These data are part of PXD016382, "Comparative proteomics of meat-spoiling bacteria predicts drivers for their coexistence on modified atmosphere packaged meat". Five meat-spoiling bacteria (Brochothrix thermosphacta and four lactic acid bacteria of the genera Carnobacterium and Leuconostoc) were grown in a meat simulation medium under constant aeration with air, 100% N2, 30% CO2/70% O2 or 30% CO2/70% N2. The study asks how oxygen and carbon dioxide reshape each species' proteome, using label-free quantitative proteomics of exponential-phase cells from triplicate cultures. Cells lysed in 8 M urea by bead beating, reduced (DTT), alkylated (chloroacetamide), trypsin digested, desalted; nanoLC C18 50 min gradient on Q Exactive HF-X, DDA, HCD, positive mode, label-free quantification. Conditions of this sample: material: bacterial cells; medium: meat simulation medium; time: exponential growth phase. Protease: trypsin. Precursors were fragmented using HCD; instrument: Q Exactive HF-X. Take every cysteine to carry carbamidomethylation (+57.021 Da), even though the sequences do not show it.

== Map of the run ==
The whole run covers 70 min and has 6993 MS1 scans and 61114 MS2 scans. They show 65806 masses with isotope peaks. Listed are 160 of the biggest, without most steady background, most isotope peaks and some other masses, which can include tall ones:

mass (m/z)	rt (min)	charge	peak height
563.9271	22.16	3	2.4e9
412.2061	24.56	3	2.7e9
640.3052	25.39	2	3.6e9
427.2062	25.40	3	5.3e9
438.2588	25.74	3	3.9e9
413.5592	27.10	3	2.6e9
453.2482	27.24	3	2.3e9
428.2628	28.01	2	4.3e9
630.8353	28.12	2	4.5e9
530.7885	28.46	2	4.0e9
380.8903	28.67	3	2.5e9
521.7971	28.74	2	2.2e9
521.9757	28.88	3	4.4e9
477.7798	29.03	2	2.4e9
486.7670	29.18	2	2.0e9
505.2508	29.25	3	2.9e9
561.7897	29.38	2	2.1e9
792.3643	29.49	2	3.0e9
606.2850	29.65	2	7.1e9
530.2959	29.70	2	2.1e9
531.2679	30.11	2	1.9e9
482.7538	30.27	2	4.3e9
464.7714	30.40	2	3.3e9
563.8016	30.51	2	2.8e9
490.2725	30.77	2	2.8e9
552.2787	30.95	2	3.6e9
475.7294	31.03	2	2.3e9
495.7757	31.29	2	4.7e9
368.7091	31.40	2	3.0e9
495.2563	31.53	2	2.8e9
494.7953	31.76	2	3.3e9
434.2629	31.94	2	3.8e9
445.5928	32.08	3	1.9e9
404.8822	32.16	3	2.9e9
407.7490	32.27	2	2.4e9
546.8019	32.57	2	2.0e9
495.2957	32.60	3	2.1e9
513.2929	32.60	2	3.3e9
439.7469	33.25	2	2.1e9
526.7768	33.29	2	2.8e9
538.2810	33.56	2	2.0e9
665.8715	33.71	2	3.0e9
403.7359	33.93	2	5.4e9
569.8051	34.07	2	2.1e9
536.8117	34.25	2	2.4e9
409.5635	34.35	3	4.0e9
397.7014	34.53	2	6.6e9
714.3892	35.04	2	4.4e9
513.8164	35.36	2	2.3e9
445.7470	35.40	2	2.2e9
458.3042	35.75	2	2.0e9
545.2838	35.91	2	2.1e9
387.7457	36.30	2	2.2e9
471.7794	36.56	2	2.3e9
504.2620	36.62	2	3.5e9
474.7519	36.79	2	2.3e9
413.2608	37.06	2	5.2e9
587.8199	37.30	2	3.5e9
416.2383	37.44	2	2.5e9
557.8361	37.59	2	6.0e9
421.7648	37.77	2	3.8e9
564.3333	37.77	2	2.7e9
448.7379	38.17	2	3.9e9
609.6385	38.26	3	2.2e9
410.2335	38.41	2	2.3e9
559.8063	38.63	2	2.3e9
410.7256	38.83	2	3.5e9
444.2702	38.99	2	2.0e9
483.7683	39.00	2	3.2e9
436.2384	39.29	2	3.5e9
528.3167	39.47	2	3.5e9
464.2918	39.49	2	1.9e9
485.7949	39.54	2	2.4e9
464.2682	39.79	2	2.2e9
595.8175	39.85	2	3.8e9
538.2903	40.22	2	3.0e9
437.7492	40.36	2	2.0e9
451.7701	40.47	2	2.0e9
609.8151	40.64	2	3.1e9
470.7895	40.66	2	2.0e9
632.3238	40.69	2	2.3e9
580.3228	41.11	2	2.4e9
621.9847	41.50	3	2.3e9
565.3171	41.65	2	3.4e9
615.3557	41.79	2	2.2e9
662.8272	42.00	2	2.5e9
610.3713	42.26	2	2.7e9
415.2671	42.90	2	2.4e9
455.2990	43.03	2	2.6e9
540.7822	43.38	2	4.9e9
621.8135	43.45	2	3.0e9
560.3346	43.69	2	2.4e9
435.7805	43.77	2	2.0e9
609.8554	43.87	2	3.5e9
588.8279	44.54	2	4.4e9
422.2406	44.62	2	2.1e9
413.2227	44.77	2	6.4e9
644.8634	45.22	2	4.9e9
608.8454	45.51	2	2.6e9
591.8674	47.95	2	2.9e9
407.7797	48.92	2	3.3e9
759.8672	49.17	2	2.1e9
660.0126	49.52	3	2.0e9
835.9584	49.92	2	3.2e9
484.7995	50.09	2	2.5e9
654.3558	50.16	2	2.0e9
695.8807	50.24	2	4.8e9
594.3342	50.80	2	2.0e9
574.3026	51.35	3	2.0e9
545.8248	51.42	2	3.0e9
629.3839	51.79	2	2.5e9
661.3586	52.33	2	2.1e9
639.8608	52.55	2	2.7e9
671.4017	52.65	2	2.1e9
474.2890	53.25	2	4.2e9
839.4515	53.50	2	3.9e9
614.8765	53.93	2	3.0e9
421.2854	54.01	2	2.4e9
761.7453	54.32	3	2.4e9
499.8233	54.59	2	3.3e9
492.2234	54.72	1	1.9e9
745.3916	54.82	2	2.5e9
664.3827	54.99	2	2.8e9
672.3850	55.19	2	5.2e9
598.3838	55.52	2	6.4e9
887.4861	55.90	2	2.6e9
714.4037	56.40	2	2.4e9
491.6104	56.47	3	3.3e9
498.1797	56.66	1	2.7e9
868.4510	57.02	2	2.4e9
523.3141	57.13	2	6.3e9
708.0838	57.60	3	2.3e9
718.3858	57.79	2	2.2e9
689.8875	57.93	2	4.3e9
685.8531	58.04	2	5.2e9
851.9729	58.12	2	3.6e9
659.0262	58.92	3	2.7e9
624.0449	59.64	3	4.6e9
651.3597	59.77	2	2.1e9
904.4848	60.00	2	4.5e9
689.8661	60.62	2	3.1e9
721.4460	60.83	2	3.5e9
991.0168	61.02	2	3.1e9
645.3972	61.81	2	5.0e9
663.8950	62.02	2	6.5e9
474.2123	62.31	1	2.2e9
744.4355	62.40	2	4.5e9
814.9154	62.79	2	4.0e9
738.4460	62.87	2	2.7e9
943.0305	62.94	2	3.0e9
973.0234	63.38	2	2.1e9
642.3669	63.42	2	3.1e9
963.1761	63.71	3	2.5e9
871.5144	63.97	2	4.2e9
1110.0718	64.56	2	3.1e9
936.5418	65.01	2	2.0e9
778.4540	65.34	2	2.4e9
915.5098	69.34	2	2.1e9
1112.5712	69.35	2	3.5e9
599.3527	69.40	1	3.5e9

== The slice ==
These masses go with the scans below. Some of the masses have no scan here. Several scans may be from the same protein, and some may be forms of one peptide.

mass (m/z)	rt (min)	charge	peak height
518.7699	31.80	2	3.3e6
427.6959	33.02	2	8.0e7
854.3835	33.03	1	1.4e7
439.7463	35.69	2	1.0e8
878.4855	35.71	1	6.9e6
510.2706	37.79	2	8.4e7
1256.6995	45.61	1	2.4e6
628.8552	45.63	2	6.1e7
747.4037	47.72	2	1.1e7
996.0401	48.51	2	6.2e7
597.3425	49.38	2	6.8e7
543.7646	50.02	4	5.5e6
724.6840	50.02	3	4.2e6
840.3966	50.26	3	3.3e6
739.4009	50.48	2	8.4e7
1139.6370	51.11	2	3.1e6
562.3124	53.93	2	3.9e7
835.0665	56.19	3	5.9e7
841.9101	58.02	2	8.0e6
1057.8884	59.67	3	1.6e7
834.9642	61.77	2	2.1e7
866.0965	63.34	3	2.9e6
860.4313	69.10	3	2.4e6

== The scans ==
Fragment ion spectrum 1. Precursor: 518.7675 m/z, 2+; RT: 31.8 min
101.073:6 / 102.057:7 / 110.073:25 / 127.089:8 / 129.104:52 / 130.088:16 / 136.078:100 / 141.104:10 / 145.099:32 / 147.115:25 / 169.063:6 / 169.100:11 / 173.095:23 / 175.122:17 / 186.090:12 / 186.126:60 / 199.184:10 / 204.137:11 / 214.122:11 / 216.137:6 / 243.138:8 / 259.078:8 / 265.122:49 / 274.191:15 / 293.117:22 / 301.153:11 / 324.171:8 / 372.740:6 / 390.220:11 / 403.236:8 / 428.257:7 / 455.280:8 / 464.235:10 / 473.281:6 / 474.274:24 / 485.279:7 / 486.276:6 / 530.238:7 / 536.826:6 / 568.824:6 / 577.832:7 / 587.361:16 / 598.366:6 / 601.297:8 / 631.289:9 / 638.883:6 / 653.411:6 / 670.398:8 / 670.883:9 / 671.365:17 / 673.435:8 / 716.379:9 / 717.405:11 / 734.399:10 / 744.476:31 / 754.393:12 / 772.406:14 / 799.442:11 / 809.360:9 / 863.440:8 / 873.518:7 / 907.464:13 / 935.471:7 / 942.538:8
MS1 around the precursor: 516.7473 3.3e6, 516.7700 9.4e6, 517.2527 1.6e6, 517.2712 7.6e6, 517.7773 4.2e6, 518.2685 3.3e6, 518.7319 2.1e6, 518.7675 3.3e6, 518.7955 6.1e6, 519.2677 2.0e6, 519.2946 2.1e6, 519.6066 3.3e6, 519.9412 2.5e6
Top candidate: TAEM(+15.99)IAEVR at M+1
How sure: 99%
Protein: 4-hydroxy-tetrahydrodipicolinate reductase (dapB, A0AAW8RC32)
Assignments:
- Imm-E, 102.057
- a2+, 145.099
- b2+, 173.095
- y1+, 175.122
- y2+, 274.191
- y3+, 403.236
- y4+, 474.274
- y5+, 587.361
- y6-CH4SO+, 670.398
- y6+, 734.399
- y7-CH4SO+, 799.442
- y7+, 863.440

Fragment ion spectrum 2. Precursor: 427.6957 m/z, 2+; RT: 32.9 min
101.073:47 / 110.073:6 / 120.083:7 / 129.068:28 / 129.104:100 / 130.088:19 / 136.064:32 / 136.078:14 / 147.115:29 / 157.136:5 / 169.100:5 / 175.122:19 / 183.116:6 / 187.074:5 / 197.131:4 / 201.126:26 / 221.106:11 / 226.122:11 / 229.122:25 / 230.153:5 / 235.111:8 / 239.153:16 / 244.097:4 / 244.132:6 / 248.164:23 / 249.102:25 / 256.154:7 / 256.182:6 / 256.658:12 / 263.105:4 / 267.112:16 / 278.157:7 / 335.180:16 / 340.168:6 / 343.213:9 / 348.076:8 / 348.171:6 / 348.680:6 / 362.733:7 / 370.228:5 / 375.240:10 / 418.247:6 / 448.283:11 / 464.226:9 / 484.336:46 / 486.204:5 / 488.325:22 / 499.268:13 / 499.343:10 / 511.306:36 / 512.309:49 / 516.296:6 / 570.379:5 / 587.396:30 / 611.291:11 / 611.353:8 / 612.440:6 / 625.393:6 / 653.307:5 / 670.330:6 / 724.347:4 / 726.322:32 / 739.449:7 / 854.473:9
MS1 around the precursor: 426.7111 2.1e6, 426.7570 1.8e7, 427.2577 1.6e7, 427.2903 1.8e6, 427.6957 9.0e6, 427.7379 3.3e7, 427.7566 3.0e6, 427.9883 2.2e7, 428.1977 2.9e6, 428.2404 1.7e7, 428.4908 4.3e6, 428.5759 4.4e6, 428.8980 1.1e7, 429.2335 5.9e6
Top candidate: GADFEGMK
How sure: 99%
Protein: 4-hydroxy-tetrahydrodipicolinate reductase (dapB, A0AAW8RC32)
Assignments:
- a2+, 101.073
- Imm-F, 120.083
- b2+, 129.068
- y1-H2O+, 129.104
- y1-NH3+, 130.088
- y1+, 147.115
- b3+, 244.097
- y2+, 278.157
- y3+, 335.180
- y4+, 464.226
- y5+, 611.291
- y6+, 726.322
Likely also present: VRQDNGALDKYSITK, charge 4, m/z 427.74; its peaks: y2+ 248.164, b2+ 256.182, y4+ 448.283, b4+ 499.268, y5+ 611.353, y6+ 739.449, y7+ 854.473

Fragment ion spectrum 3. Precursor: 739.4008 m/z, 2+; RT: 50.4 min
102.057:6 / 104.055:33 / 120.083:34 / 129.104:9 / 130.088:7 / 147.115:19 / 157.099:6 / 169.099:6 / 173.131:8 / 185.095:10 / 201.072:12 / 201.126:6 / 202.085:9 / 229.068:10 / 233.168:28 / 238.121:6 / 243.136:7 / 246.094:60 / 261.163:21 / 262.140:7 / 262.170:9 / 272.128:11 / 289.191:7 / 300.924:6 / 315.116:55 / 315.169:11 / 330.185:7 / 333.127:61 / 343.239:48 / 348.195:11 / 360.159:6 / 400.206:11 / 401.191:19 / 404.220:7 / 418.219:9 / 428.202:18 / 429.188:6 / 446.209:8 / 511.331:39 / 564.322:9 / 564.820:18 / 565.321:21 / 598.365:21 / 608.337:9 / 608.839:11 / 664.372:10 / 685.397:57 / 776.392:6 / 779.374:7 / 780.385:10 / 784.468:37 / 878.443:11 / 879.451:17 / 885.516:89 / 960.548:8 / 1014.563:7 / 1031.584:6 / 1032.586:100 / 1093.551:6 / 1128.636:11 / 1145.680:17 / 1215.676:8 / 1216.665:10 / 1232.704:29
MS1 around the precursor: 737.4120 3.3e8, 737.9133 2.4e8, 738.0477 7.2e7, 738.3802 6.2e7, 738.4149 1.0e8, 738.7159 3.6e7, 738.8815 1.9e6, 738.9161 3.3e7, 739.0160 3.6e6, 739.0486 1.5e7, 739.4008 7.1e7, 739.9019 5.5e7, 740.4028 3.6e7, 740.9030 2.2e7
Top candidate: MNSLFTVSSPAPVK
How sure: 99%
Protein: 4-hydroxy-tetrahydrodipicolinate synthase (dapA, A0AAW8R7C0)
Assignments:
- Imm-M, 104.055
- Imm-F, 120.083
- y1-H2O+, 129.104
- y1-NH3+, 130.088
- y1+, 147.115
- internal SP-CO, 157.099
- internal PA, 169.099
- internal SL-CO, 173.131
- internal SP, 185.095
- internal SL, 201.126
- internal NS, 202.085
- b2-NH3+, 229.068
- internal LF-CO, 233.168
- b2+, 246.094
- internal LF, 261.163
- internal SSP, 272.128
- b3-H2O+, 315.116
- internal NSL, 315.169
- internal SLF-H2O, 330.185
- b3+, 333.127
- y3+, 343.239
- internal SLF, 348.195
- a4+, 418.219
- b4-H2O+, 428.202
- b4-NH3+, 429.188
- b4+, 446.209
- y5+, 511.331
- y6+, 598.365
- y12-NH3++, 608.337
- y12-NH3++ M+1, 608.839
- y7+, 685.397
- y8+, 784.468
- y9+, 885.516
- y10+, 1032.586
- y11-NH3+, 1128.636
- y11+, 1145.680
- y12-NH3+, 1215.676
- y12+, 1232.704

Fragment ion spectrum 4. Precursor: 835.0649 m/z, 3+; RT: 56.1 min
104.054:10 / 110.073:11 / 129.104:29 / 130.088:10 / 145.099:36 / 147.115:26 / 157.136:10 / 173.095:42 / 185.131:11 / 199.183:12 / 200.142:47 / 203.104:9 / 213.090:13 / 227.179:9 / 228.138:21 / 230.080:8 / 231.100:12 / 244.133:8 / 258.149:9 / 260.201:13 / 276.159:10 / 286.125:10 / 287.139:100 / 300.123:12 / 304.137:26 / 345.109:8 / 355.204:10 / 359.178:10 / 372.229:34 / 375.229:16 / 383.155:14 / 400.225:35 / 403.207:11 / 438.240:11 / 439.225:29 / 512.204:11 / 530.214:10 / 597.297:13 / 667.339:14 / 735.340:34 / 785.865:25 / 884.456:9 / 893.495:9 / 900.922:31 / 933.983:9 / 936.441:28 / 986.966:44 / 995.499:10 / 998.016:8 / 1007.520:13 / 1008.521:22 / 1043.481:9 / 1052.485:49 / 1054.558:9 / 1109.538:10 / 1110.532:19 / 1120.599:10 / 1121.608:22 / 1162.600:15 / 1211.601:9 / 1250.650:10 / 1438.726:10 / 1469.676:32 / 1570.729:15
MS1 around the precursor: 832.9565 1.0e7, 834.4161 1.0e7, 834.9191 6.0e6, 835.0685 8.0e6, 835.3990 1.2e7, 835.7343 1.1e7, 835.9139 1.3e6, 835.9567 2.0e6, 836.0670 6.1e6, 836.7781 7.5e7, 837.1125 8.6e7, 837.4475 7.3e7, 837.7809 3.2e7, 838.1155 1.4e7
Top candidate: TANIMTAMVTPFDDRGDIDYEK
How sure: 99%
Protein: 4-hydroxy-tetrahydrodipicolinate synthase (dapA, A0AAW8R7C0)
Assignments:
- Imm-M, 104.054
- y1-H2O+, 129.104
- y1-NH3+, 130.088
- a2+, 145.099
- y1+, 147.115
- b2+, 173.095
- internal NI-CO, 200.142
- internal NI, 228.138
- y2-H2O+, 258.149
- y2+, 276.159
- internal MTA-H2O, 286.125
- b3+, 287.139
- internal MTA, 304.137
- internal NIM, 359.178
- a4+, 372.229
- b4+, 400.225
- internal TAMV, 403.207
- y3+, 439.225
- y5+, 667.339
- y12++, 735.340
- y13++, 785.865
- y15++, 900.922
- y16++, 936.441
- y17++, 986.966
- y8+, 995.499
- y18-H2O++, 1043.481
- y18++, 1052.485
- y9+, 1110.532
- y12+, 1469.676
- y13+, 1570.729

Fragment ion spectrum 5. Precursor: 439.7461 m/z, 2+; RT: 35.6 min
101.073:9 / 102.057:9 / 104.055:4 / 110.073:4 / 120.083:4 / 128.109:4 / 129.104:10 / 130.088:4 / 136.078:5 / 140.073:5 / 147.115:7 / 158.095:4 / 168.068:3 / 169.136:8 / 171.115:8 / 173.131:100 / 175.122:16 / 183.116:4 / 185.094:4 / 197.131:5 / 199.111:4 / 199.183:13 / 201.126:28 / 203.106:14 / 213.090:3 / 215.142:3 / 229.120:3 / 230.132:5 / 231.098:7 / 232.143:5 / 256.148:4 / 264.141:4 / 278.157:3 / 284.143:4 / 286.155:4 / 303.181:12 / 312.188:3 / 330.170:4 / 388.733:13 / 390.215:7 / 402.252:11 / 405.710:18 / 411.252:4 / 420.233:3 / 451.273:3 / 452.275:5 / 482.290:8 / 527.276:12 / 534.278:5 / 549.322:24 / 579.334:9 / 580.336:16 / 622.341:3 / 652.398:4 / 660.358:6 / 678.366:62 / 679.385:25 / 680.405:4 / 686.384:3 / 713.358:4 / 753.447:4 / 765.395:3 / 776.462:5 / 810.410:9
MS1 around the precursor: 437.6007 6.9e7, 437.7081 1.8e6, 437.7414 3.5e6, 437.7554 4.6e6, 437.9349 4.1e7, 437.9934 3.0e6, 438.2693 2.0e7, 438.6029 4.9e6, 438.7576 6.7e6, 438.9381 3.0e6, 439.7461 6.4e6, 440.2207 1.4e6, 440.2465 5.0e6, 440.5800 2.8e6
Top candidate: TVEFVAGR
How sure: 99%
Protein: 4-hydroxy-tetrahydrodipicolinate synthase (dapA, A0AAW8R7C0)
Assignments:
- Imm-E, 102.057
- Imm-F, 120.083
- y1-NH3+, 158.095
- internal VA, 171.115
- a2+, 173.131
- y1+, 175.122
- b2-H2O+, 183.116
- b2+, 201.126
- internal VE, 229.120
- y2+, 232.143
- y3-NH3+, 286.155
- y3+, 303.181
- b3+, 330.170
- y4+, 402.252
- y5+, 549.322
- y6-H2O+, 660.358
- y6+, 678.366

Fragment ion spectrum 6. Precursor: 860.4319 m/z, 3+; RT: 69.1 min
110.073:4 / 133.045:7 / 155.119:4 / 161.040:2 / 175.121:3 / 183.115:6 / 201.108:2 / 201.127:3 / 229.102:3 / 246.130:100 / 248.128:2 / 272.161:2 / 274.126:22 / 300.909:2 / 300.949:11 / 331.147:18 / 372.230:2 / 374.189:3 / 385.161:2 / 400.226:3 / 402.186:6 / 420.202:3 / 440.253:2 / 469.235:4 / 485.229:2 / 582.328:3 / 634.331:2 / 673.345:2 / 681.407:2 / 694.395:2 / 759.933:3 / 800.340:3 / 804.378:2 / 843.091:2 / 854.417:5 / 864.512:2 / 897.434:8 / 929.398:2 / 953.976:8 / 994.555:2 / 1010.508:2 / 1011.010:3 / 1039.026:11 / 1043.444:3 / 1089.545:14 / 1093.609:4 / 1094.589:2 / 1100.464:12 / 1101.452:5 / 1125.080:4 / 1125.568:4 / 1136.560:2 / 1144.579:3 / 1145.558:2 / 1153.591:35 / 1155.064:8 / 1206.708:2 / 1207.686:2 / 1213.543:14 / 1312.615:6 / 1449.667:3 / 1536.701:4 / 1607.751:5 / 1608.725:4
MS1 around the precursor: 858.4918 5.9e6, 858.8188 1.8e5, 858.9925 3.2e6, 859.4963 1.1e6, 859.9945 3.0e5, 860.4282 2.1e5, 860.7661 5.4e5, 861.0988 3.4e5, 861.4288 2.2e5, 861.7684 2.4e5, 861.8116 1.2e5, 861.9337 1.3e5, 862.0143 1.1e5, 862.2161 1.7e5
Top candidate: CIGATGIISVASHVLGNEMAEMYR
How sure: 99%
Protein: 4-hydroxy-tetrahydrodipicolinate synthase (dapA, A0AAW8R7C0)
Assignments:
- Imm-H, 110.073
- a1+, 133.045
- y1+, 175.121
- internal IS-H2O, 183.115
- internal IS, 201.127
- a2+, 246.130
- internal TGI, 272.161
- b2+, 274.126
- b3+, 331.147
- a4+, 374.189
- b4+, 402.186
- y3+, 469.235
- b5-H2O+, 485.229
- b13++, 634.331
- b7+, 673.345
- y6+, 800.340
- y14++, 804.378
- precursor-H2O+++, 854.417
- y16++, 897.434
- y7+, 929.398
- y17++, 953.976
- y18++, 1010.508
- y18++ M+1, 1011.010
- y19++, 1039.026
- y8+, 1043.444
- y20++, 1089.545
- y9+, 1100.464
- y21++, 1125.080
- y22-H2O++, 1144.579
- y22++, 1153.591
- y10+, 1213.543
- y11+, 1312.615
- y12+, 1449.667
- y13+, 1536.701
- y14+, 1607.751

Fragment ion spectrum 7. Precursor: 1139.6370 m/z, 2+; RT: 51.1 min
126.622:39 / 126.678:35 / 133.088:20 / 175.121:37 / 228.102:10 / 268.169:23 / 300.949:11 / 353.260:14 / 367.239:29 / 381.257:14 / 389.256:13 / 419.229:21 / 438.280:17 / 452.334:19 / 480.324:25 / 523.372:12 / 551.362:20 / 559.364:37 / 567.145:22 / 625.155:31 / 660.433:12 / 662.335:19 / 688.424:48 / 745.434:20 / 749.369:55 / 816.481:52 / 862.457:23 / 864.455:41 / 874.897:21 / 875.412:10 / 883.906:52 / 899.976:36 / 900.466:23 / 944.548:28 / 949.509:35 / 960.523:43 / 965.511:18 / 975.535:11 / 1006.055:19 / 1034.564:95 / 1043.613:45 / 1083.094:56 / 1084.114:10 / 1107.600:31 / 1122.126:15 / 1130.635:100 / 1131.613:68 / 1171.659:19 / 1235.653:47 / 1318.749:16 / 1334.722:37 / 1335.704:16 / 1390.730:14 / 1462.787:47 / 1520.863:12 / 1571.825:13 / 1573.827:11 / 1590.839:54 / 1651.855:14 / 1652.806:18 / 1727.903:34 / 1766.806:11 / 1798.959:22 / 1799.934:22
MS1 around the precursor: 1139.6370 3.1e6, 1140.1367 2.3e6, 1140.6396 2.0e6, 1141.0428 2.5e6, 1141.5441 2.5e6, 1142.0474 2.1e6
Top candidate: LPGLVAHQQVQFGSAGEGLTIR
How sure: 99%
Protein: 4-hydroxy-tetrahydrodipicolinate reductase (dapB, A0AAW8RC32)
Assignments:
- y1+, 175.121
- b3+, 268.169
- a4+, 353.260
- internal PGLV, 367.239
- b4+, 381.257
- y3+, 389.256
- internal PGLVA, 438.280
- b5+, 480.324
- b6+, 551.362
- y5+, 559.364
- b7+, 688.424
- y7+, 745.434
- b8+, 816.481
- y16++, 864.455
- y17++, 899.976
- b9+, 944.548
- y18++, 949.509
- y10+, 960.523
- y19++, 1006.055
- y20++, 1034.564
- b10+, 1043.613
- y21++, 1083.094
- y11+, 1107.600
- precursor-H2O++, 1130.635
- y12+, 1235.653
- b12+, 1318.749
- y13+, 1334.722
- b14+, 1462.787
- b16-NH3+, 1573.827
- y16+, 1727.903
- y17+, 1798.959

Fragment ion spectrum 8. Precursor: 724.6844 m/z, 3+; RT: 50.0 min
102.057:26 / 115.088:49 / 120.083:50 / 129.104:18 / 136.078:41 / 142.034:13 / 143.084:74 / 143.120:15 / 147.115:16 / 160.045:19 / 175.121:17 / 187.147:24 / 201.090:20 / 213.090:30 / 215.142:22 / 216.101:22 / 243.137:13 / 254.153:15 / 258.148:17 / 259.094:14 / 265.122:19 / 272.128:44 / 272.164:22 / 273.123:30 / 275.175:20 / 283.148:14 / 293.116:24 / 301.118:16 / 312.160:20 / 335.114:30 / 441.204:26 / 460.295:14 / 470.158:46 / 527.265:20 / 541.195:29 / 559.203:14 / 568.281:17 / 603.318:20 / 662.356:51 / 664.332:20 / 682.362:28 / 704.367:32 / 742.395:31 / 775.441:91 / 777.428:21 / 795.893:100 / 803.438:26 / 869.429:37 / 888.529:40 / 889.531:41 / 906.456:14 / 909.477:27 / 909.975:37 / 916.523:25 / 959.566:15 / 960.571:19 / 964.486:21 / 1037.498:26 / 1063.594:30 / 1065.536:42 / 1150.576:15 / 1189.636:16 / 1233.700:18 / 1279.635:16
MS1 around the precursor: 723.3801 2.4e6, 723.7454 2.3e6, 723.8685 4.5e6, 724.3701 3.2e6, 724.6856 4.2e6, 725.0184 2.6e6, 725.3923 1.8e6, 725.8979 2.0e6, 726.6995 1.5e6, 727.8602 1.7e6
Top candidate: AAEYFPDVEIMELHHDQK
How sure: 99%
Protein: 4-hydroxy-tetrahydrodipicolinate reductase (dapB, A0AAW8RC32)
Assignments:
- Imm-E, 102.057
- a2+, 115.088
- Imm-F, 120.083
- y1-H2O+, 129.104
- Imm-Y, 136.078
- b2+, 143.084
- y1+, 147.115
- y2-NH3+, 258.148
- b3+, 272.128
- y2+, 275.175
- internal PDV, 312.160
- internal PDVE, 441.204
- y4+, 527.265
- y5+, 664.332
- y13++, 795.893
- y14++, 869.429
- y7+, 906.456
- y8+, 1037.498
- y9+, 1150.576
- y10+, 1279.635

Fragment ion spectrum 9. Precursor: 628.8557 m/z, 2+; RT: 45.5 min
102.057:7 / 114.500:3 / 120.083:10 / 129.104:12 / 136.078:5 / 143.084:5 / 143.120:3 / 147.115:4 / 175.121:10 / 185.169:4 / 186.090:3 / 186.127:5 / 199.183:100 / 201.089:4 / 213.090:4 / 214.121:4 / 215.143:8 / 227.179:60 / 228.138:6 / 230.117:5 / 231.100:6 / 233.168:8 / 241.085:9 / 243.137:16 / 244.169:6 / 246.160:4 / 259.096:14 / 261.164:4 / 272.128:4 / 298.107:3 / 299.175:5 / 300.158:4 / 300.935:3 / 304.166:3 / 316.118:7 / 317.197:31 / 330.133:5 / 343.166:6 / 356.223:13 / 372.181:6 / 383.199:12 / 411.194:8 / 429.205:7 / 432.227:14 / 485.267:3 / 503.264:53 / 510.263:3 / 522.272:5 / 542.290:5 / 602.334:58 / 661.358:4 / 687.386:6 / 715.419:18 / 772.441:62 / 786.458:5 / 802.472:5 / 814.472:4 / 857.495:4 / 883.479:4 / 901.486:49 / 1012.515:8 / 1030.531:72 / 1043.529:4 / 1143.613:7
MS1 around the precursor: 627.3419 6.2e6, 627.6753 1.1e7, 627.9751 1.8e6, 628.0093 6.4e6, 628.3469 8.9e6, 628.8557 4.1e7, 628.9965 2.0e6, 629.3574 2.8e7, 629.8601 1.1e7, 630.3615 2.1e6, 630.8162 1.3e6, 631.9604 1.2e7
Top candidate: LLEEGLVADAAR
How sure: 99%
Protein: 4-hydroxy-tetrahydrodipicolinate synthase (dapA, A0AAW8R7C0)
Assignments:
- Imm-E, 102.057
- internal AA, 143.084
- y1+, 175.121
- a2+, 199.183
- internal LE-CO, 215.143
- b2+, 227.179
- internal EE-CO, 231.100
- internal EE-H2O, 241.085
- internal LE, 243.137
- y2+, 246.160
- internal EE, 259.096
- internal EEG-H2O, 298.107
- internal EGL, 300.158
- internal EEG, 316.118
- y3+, 317.197
- b3+, 356.223
- internal LEE, 372.181
- internal LEEG, 429.205
- y4+, 432.227
- b4+, 485.267
- y5+, 503.264
- b5+, 542.290
- y6+, 602.334
- y7+, 715.419
- y8+, 772.441
- y9-H2O+, 883.479
- y9+, 901.486
- y10-H2O+, 1012.515
- y10+, 1030.531
- y11+, 1143.613

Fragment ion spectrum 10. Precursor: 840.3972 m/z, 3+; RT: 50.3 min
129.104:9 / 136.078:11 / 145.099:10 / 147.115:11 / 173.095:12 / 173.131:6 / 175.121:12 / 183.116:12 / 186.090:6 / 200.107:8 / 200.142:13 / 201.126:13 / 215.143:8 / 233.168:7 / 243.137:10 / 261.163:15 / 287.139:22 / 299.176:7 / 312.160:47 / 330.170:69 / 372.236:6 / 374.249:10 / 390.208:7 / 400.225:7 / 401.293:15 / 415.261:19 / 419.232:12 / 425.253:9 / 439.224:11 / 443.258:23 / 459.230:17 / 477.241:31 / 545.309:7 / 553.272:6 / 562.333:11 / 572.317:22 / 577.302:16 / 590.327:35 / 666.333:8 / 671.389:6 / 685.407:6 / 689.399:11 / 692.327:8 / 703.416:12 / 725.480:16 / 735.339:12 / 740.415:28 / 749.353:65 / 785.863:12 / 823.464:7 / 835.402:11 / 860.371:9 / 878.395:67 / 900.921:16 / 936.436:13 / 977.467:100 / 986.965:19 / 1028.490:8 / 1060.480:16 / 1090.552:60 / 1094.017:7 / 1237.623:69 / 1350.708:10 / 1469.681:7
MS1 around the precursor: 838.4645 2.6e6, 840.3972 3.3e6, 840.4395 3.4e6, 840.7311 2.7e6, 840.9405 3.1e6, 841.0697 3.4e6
Against scan 4, the neutral mass is about 16.00 Da heavier. The peaks in common include scan 4's y1+, y3+, y12+, y12++, y13++, y15++, y16++ and y17++. Moved by the same mass, divided by the ion's charge: scan 4's y18++ to 1060.480.
Top candidate: TANIM(+15.99)TAMVTPFDDRGDIDYEK
How sure: 99%
Protein: 4-hydroxy-tetrahydrodipicolinate synthase (dapA, A0AAW8R7C0)
Assignments:
- y1-H2O+, 129.104
- Imm-Y, 136.078
- a2+, 145.099
- y1+, 147.115
- b2+, 173.095
- b3+, 287.139
- internal ANI, 299.176
- b4+, 400.225
- y3+, 439.224
- y12++, 735.339
- y13++, 785.863
- y14++, 835.402
- y15++, 900.921
- y16++, 936.436
- y17++, 986.965
- y18-CH4SO++, 1028.490
- y18++, 1060.480
- y12+, 1469.681
Likely also present: ISEIFIVEGDSAGGSAK, charge 2, m/z 840.44; its peaks: b2+ 201.126, b3+ 330.170, y5+ 419.232, b4+ 443.258, y7+ 577.302, b5+ 590.327, y8+ 692.327, b6+ 703.416, y9+ 749.353, y10+ 878.395, y11+ 977.467, y12+ 1090.552, y13+ 1237.623, y14+ 1350.708

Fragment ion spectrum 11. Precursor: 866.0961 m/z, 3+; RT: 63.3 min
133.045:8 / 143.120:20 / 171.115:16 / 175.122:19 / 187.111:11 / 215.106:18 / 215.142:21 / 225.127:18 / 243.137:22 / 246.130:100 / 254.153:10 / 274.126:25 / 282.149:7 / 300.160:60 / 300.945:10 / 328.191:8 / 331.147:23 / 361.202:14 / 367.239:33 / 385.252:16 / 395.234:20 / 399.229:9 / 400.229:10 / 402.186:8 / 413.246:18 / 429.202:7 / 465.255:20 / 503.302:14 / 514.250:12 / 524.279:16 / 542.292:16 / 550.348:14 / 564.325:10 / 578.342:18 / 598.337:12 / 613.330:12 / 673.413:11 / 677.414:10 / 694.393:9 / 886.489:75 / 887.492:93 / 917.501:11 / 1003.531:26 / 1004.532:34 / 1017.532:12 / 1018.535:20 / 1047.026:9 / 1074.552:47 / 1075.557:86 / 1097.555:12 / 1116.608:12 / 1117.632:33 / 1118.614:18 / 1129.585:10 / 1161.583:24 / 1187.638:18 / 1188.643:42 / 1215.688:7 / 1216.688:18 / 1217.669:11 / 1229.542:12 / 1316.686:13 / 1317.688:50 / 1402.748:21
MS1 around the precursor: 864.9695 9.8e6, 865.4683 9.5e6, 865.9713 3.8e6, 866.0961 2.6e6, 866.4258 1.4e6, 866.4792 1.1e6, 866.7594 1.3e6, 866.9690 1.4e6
Top candidate: CIGATGIISVASHVLGNEM(+15.99)AEMYR at M+1
How sure: 45%
Close rivals: CIGATGIISVASHVLGNEMAEM(+15.99)YR at M+1 [25%]; something else [30%]
The fragments leave the site open.
Protein: 4-hydroxy-tetrahydrodipicolinate synthase (dapA, A0AAW8R7C0), if the peptide is right
Assignments for the leading candidate:
- a1+, 133.045
- y1+, 175.122
- a2+, 246.130
- b2+, 274.126
- b3+, 331.147
- b4+, 402.186
- y19++, 1047.026
- y20++, 1097.555
- y22-CH4SO++, 1129.585
- y22++, 1161.583
- y10+, 1229.542

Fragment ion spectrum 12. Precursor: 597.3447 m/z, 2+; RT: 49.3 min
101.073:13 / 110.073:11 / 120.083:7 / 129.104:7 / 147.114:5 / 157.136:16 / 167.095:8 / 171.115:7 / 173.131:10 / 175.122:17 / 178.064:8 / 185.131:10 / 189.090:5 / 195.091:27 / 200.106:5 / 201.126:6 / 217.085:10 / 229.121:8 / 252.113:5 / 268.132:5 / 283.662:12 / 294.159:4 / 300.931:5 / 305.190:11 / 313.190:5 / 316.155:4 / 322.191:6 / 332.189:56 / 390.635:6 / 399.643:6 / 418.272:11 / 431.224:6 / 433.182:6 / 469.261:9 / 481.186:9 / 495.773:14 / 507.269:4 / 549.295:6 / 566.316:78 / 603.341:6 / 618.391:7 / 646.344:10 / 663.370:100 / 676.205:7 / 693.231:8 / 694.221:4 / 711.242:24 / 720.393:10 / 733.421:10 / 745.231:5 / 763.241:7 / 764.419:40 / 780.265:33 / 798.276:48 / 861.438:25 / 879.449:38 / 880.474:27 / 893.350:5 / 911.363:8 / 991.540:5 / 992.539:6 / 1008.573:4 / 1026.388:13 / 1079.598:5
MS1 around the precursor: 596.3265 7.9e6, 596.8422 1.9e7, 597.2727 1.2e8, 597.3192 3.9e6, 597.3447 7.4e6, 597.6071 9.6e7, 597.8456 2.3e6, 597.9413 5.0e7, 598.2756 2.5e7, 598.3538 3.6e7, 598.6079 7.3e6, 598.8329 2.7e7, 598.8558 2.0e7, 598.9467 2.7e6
Top candidate: LAQFDSIIGTK at M+1
How sure: 90%
Protein: 4-hydroxy-tetrahydrodipicolinate synthase (dapA, A0AAW8R7C0)
Assignments:
- Imm-Q, 101.073
- Imm-F, 120.083
- y1-H2O+, 129.104
- y1+, 147.114
- a2+, 157.136
- b2+, 185.131
- y3+, 305.190
- b3+, 313.190
- y4+, 418.272
- y9-H2O++, 495.773
- y6+, 618.391
- y7+, 733.421
- y10+, 1079.598

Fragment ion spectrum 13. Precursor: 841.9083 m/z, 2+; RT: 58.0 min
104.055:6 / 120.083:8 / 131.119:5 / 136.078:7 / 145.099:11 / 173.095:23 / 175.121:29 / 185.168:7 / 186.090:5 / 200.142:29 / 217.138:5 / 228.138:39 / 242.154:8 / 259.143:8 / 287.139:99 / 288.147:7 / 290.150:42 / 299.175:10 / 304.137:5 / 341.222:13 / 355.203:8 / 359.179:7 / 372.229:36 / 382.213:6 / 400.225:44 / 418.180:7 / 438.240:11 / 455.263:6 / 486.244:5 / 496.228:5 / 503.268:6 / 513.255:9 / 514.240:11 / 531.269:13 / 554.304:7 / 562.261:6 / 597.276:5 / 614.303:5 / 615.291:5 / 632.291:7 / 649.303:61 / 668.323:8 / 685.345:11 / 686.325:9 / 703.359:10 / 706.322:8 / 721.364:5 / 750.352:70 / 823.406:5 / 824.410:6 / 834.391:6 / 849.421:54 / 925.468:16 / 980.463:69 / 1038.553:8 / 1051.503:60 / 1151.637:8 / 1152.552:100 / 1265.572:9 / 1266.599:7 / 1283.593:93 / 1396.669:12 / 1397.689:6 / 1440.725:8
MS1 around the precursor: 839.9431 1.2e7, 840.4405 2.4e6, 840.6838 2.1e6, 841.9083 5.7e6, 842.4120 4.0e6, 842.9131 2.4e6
Against scan 4, the neutral mass is about 820.37 Da lighter. The peaks in common include scan 4's b2+, b3+ and b4+. Shifted by that mass: scan 4's y12+ to 649.303 (y5+ here), y13+ to 750.352 (y6+ here).
Top candidate: TANIMTAMVTPFDDR
How sure: 99%
Protein: 4-hydroxy-tetrahydrodipicolinate synthase (dapA, A0AAW8R7C0)
Assignments:
- Imm-M, 104.055
- Imm-F, 120.083
- a2+, 145.099
- b2+, 173.095
- y1+, 175.121
- internal AN, 186.090
- internal NI-CO, 200.142
- internal NI, 228.138
- a3+, 259.143
- b3+, 287.139
- y2+, 290.150
- internal ANI, 299.175
- internal MTA, 304.137
- internal NIM, 359.179
- a4+, 372.229
- b4-H2O+, 382.213
- b4+, 400.225
- a5+, 503.268
- b5-H2O+, 513.255
- b5-NH3+, 514.240
- b5+, 531.269
- b6-H2O+, 614.303
- b6-NH3+, 615.291
- y5+, 649.303
- b7-H2O+, 685.345
- b7-NH3+, 686.325
- b7+, 703.359
- y6+, 750.352
- b8+, 834.391
- y7+, 849.421
- y8+, 980.463
- y9+, 1051.503
- y10+, 1152.552
- y11-H2O+, 1265.572
- y11+, 1283.593
- y12+, 1396.669

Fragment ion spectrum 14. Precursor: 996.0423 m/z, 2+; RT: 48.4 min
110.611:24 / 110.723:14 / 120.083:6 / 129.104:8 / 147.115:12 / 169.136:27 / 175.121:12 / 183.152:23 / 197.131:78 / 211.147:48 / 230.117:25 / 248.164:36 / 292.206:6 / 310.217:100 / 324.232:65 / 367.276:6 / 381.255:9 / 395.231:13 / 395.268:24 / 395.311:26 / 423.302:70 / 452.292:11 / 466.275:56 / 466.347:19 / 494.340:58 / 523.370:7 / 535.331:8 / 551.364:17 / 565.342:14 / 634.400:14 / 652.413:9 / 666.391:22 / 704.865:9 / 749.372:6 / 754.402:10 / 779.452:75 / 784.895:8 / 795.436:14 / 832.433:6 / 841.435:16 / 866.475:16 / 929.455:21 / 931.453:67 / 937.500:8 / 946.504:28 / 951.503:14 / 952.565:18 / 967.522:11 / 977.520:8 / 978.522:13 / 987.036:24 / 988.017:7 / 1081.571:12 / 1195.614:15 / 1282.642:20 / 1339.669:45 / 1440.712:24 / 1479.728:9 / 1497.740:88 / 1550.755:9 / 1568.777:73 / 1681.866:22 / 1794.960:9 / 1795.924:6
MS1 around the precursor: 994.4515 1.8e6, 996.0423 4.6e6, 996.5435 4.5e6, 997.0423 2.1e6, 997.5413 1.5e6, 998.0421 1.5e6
Top candidate: VPIIAGTGSNNTAETVAFTK
How sure: 99%
Protein: 4-hydroxy-tetrahydrodipicolinate synthase (dapA, A0AAW8R7C0)
Assignments:
- Imm-F, 120.083
- y1-H2O+, 129.104
- y1+, 147.115
- a2+, 169.136
- internal PI-CO, 183.152
- b2+, 197.131
- internal PI, 211.147
- internal AGT, 230.117
- y2+, 248.164
- b3-H2O+, 292.206
- b3+, 310.217
- internal PII, 324.232
- y3+, 395.231
- internal PIIA, 395.268
- b4+, 423.302
- internal PIIAG, 452.292
- y4+, 466.275
- a5+, 466.347
- b5+, 494.340
- a6+, 523.370
- b6+, 551.364
- y5+, 565.342
- b7-H2O+, 634.400
- b7+, 652.413
- y6+, 666.391
- y15++, 749.372
- y16++, 784.895
- y7+, 795.436
- y17-H2O++, 832.433
- y17++, 841.435
- y8+, 866.475
- y19-H2O++, 937.500
- y19++, 946.504
- y9+, 967.522
- precursor-H2O++, 987.036
- y10+, 1081.571
- y11+, 1195.614
- y12+, 1282.642
- y13+, 1339.669
- y14+, 1440.712
- y15-H2O+, 1479.728
- y15+, 1497.740
- y16-H2O+, 1550.755
- y16+, 1568.777
- y17+, 1681.866
- y18+, 1794.960

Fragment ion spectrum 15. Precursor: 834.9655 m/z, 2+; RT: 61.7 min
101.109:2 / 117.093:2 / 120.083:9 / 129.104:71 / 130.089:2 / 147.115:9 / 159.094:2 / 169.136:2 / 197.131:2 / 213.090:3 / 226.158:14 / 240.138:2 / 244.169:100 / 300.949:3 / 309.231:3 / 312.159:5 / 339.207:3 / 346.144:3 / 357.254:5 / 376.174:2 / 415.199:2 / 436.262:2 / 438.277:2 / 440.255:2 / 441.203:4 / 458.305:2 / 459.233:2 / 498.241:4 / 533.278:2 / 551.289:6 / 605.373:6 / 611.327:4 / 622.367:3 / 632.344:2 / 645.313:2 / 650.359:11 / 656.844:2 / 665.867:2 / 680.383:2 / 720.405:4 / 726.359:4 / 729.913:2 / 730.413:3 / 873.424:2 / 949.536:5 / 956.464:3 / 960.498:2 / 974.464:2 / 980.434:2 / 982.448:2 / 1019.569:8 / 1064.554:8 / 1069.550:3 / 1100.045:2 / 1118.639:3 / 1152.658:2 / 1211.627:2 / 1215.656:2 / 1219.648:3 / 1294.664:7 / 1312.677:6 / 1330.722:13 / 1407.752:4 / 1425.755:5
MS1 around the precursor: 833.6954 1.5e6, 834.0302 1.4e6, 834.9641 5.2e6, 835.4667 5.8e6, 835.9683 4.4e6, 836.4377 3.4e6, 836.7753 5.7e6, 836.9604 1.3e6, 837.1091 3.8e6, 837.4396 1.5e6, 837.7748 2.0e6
Top candidate: (-17.03)-QVKPDVWIDFTIPK
How sure: 99%
Protein: 4-hydroxy-tetrahydrodipicolinate reductase (dapB, A0AAW8RC32)
Assignments:
- Imm-K, 101.109
- Imm-F, 120.083
- y1-H2O+, 129.104
- y1-NH3+, 130.089
- y1+, 147.115
- Imm-W, 159.094
- internal PD, 213.090
- y2-H2O+, 226.158
- y2+, 244.169
- internal PDV, 312.159
- b3+, 339.207
- y3+, 357.254
- b4+, 436.262
- internal VKPD, 440.255
- y4+, 458.305
- internal PDVW, 498.241
- b5-H2O+, 533.278
- b5+, 551.289
- y5+, 605.373
- internal PDVWI, 611.327
- a6+, 622.367
- b6-H2O+, 632.344
- b6+, 650.359
- b11++, 656.844
- y11++, 665.867
- y6+, 720.405
- internal PDVWID, 726.359
- y12++, 729.913
- y12++ M+1, 730.413
- b8+, 949.536
- y8+, 1019.569
- b9+, 1064.554
- y9+, 1118.639
- b10+, 1211.627
- y10-H2O+, 1215.656
- b11-H2O+, 1294.664
- b11+, 1312.677
- y11+, 1330.722
- b12-H2O+, 1407.752
- b12+, 1425.755

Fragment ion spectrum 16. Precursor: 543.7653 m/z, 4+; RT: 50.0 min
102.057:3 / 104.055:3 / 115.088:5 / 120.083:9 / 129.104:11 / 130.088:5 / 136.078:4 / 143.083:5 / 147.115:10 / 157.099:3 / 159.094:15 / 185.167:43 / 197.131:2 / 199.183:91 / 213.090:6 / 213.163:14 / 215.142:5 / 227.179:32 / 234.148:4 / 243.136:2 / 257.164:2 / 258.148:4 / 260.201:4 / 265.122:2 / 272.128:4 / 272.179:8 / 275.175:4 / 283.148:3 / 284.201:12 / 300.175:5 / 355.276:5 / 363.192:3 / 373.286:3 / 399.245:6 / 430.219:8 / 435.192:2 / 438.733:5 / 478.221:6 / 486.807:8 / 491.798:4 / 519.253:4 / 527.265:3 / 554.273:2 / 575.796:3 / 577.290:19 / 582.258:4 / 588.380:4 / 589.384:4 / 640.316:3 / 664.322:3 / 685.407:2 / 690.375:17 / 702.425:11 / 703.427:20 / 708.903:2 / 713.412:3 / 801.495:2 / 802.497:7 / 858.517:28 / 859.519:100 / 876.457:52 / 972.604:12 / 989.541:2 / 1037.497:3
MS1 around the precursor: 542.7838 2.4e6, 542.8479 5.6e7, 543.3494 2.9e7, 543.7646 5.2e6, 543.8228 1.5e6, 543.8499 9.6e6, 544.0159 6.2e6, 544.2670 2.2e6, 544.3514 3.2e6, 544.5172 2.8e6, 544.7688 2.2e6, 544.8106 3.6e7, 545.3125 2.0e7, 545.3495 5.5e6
Same neutral mass as scan 8, in a different charge state and at about the same time. Shared peaks include scan 8's b2+, b3+, y1+, y2+, y4+, y5+ and y8+.
Top candidate: AAEYFPDVEIMELHHDQK
How sure: 90%
Protein: 4-hydroxy-tetrahydrodipicolinate reductase (dapB, A0AAW8RC32)
Assignments:
- Imm-E, 102.057
- Imm-M, 104.055
- a2+, 115.088
- Imm-F, 120.083
- y1-H2O+, 129.104
- y1-NH3+, 130.088
- Imm-Y, 136.078
- b2+, 143.083
- y1+, 147.115
- y2-H2O+, 257.164
- y2-NH3+, 258.148
- b3+, 272.128
- y2+, 275.175
- b4+, 435.192
- y8++, 519.253
- y4+, 527.265
- y9++, 575.796
- b5+, 582.258
- y10++, 640.316
- y5+, 664.322
- y8+, 1037.497
Likely also present: LLGVNSQLLK, charge 2, m/z 542.85; its peaks: b2+ 227.179, y2+ 260.201, b3+ 284.201, y3+ 373.286, y5+ 588.380, y6+ 702.425, y7+ 801.495, y8+ 858.517

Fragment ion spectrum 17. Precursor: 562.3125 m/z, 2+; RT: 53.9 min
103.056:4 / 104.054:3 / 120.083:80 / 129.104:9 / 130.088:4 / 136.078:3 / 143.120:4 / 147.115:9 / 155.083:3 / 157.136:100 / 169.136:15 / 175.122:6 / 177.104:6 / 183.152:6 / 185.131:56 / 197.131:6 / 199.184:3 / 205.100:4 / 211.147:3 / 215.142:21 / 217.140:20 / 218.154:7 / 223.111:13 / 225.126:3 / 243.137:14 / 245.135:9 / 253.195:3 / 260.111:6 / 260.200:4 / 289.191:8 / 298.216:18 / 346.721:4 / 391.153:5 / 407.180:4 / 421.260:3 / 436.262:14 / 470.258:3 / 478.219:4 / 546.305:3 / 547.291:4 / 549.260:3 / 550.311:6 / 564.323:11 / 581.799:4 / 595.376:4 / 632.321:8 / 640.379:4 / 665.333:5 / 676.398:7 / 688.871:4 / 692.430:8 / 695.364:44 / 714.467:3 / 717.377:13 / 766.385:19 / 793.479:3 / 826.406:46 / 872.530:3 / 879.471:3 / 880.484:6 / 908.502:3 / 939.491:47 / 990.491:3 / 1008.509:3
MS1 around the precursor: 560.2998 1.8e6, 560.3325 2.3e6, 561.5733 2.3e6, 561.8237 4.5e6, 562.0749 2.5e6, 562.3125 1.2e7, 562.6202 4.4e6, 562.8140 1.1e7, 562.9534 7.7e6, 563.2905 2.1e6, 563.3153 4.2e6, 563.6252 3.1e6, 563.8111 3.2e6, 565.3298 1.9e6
Top candidate: AILMMQFAAK
How sure: 99%
Protein: 4-hydroxy-tetrahydrodipicolinate reductase (dapB, A0AAW8RC32)
Assignments:
- Imm-M, 104.054
- Imm-F, 120.083
- y1-H2O+, 129.104
- y1-NH3+, 130.088
- y1+, 147.115
- a2+, 157.136
- b2+, 185.131
- internal LM-CO, 217.140
- y2+, 218.154
- internal LM, 245.135
- internal MQ, 260.111
- y3+, 289.191
- b3+, 298.216
- internal MMQ, 391.153
- internal MQF, 407.180
- y4+, 436.262
- internal MQFA, 478.219
- y5-NH3+, 547.291
- y5+, 564.323
- y6+, 695.364
- y7+, 826.406
- y8+, 939.491

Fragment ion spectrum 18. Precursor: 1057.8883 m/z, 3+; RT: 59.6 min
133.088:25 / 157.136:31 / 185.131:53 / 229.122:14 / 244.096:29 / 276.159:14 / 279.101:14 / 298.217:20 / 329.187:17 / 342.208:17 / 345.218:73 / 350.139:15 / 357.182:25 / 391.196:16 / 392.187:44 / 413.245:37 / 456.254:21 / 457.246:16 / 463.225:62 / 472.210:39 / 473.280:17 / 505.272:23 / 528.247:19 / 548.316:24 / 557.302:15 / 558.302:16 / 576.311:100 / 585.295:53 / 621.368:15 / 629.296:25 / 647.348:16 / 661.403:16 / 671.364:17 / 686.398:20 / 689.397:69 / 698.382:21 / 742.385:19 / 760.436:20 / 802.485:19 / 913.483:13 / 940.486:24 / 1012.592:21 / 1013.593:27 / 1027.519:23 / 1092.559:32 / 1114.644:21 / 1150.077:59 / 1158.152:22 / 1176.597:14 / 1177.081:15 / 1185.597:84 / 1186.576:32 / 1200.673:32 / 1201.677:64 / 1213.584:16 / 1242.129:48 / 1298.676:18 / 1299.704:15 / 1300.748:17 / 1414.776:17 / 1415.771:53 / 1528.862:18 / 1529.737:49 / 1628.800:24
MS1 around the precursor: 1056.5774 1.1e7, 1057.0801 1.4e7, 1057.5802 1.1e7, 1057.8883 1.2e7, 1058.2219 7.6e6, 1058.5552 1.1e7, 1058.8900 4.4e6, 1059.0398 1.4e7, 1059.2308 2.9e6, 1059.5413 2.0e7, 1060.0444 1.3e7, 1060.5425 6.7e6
Top candidate: ALIDYLLAN(+0.98)GTQGLVVGGTTGESPTLTHDEK
How sure: 98%
Protein: 4-hydroxy-tetrahydrodipicolinate synthase (dapA, A0AAW8R7C0)
Assignments:
- a2+, 157.136
- b2+, 185.131
- internal ID, 229.122
- internal AN(+0.98)G, 244.096
- y2+, 276.159
- internal DY, 279.101
- b3+, 298.217
- internal LID, 342.208
- internal LAN(+0.98)G, 357.182
- internal IDY, 392.187
- b4+, 413.245
- internal LIDY, 505.272
- y4+, 528.247
- a5+, 548.316
- b5-H2O+, 558.302
- b5+, 576.311
- y5+, 629.296
- a6+, 661.403
- b6+, 689.397
- y6+, 742.385
- b7+, 802.485
- y8+, 940.486
- y9+, 1027.519
- y22++, 1092.559
- y23++, 1150.077
- y24-H2O++, 1176.597
- y24-NH3++, 1177.081
- y24++, 1185.597
- y11+, 1213.584
- y25++, 1242.129
- y26++, 1298.676
- y15+, 1529.737
- y16+, 1628.800

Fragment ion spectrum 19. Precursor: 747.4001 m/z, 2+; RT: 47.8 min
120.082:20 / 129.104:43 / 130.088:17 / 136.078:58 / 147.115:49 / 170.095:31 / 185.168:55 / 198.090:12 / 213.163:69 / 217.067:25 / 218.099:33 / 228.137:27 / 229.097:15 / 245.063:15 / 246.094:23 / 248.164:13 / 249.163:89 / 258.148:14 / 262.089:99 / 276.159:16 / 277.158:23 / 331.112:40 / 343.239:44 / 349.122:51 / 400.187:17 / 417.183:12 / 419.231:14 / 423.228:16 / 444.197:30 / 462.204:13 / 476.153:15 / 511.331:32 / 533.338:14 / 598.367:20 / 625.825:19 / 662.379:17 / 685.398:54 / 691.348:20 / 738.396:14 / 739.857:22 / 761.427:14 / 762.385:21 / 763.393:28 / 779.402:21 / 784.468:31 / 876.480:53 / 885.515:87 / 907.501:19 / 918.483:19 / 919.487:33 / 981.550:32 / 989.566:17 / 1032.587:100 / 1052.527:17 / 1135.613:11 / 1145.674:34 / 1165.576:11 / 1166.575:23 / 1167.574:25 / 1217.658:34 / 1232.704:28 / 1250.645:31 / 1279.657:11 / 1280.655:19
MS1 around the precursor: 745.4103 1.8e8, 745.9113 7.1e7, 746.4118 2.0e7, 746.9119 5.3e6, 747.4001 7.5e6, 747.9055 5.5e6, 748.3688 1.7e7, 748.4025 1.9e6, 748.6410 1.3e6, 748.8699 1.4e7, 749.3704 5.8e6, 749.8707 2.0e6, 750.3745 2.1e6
Relative to scan 3, this peptide measures about 16.00 Da heavier. Shared peaks include scan 3's y5+, y6+, y7+, y8+, y9+, y10+, y11+ and y12+. Shifted by that mass: scan 3's b2+ to 262.089, b3+ to 349.122, b4+ to 462.204.
Top candidate: M(+15.99)NSLFTVSSPAPVK
How sure: 99%
Protein: 4-hydroxy-tetrahydrodipicolinate synthase (dapA, A0AAW8R7C0)
Assignments:
- Imm-F, 120.082
- y1-H2O+, 129.104
- y1-NH3+, 130.088
- y1+, 147.115
- b2-CH4SO+, 198.090
- b2-NH3+, 245.063
- b2+, 262.089
- b3-H2O+, 331.112
- y3+, 343.239
- b3+, 349.122
- b4-H2O+, 444.197
- b4+, 462.204
- y5+, 511.331
- y6+, 598.367
- y7+, 685.398
- precursor-H2O++, 738.396
- y8+, 784.468
- y9+, 885.515
- y10+, 1032.587
- y11+, 1145.674
- y12+, 1232.704
Likely also present: NMDDLKNELFEK, charge 2, m/z 748.37; its peaks: b2+ 246.094, y2+ 276.159, y3+ 423.228, b4+ 476.153, y6+ 779.402, y7+ 907.501, y9+ 1135.613, y10+ 1250.645

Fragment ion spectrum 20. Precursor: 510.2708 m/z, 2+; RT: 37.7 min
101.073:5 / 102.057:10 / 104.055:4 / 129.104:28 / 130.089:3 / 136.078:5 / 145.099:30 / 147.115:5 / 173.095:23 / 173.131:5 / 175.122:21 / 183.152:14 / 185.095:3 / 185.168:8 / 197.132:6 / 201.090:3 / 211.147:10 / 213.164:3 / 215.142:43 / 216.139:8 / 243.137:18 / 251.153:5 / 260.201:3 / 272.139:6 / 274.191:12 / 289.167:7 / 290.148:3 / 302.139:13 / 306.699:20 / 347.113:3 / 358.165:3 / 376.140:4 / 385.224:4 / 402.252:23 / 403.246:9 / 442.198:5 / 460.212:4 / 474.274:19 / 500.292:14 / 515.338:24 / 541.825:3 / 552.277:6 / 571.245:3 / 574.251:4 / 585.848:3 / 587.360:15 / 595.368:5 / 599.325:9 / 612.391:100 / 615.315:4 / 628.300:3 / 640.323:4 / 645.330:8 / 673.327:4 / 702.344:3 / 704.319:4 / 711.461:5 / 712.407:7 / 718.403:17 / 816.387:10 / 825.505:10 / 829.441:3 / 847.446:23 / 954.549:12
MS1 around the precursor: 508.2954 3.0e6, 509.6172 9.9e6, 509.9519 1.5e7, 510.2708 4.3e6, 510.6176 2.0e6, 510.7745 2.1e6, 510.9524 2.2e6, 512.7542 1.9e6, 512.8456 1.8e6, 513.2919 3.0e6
Top candidate: TAEMIAEVR
How sure: 99%
Protein: 4-hydroxy-tetrahydrodipicolinate reductase (dapB, A0AAW8RC32)
Assignments:
- Imm-E, 102.057
- Imm-M, 104.055
- a2+, 145.099
- b2+, 173.095
- y1+, 175.122
- y2+, 274.191
- b3+, 302.139
- y3-H2O+, 385.224
- y4+, 474.274
- y5+, 587.360
- y6+, 718.403
- y7-H2O+, 829.441
- y7+, 847.446
Likely also present: LEDSKENVPLINR, charge 3, m/z 509.62; its peaks: b2+ 243.137, y2+ 289.167, b3+ 358.165, y3+ 402.252, y4+ 515.338, y5+ 612.391, b6+ 702.344, y6+ 711.461, b7+ 816.387, y7+ 825.505, y8+ 954.549

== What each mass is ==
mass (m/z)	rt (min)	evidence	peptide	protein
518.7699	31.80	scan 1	TAEM(+15.99)IAEVR at M+1	dapB
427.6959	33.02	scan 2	GADFEGMK	dapB
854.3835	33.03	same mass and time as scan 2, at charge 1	GADFEGMK	dapB
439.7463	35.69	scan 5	TVEFVAGR	dapA
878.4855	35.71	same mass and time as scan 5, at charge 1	TVEFVAGR	dapA
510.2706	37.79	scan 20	TAEMIAEVR	dapB
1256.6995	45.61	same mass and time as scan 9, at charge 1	LLEEGLVADAAR	dapA
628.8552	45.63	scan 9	LLEEGLVADAAR	dapA
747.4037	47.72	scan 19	M(+15.99)NSLFTVSSPAPVK	dapA
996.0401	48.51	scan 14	VPIIAGTGSNNTAETVAFTK	dapA
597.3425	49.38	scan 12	LAQFDSIIGTK at M+1	dapA
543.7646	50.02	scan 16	AAEYFPDVEIMELHHDQK	dapB
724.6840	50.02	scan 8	AAEYFPDVEIMELHHDQK	dapB
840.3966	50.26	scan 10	TANIM(+15.99)TAMVTPFDDRGDIDYEK	dapA
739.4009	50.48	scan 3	MNSLFTVSSPAPVK	dapA
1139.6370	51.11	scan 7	LPGLVAHQQVQFGSAGEGLTIR	dapB
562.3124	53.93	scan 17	AILMMQFAAK	dapB
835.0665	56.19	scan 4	TANIMTAMVTPFDDRGDIDYEK	dapA
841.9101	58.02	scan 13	TANIMTAMVTPFDDR	dapA
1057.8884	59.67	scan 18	ALIDYLLAN(+0.98)GTQGLVVGGTTGESPTLTHDEK	dapA
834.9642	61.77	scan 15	(-17.03)-QVKPDVWIDFTIPK	dapB
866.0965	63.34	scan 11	CIGATGIISVASHVLGNEM(+15.99)AEMYR at M+1 (only a guess)	dapA, if the peptide is right
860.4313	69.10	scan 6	CIGATGIISVASHVLGNEMAEMYR	dapA

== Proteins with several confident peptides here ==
- Scans 1, 2, 7, 8, 15, 16, 17 and 20: 6 peptides of 4-hydroxy-tetrahydrodipicolinate reductase (dapB, A0AAW8RC32). These scans cover residues 65-78, 130-157, 168-176, 195-202 and 208-229 of its 263 residues.
- Scans 3, 4, 5, 6, 9, 10, 12, 13, 14, 18 and 19: 9 peptides of 4-hydroxy-tetrahydrodipicolinate synthase (dapA, A0AAW8R7C0). These scans cover residues 5-26, 29-59, 66-93, 155-165, 199-234 and 243-256 of its 290 residues. Scan 11 may belong here too.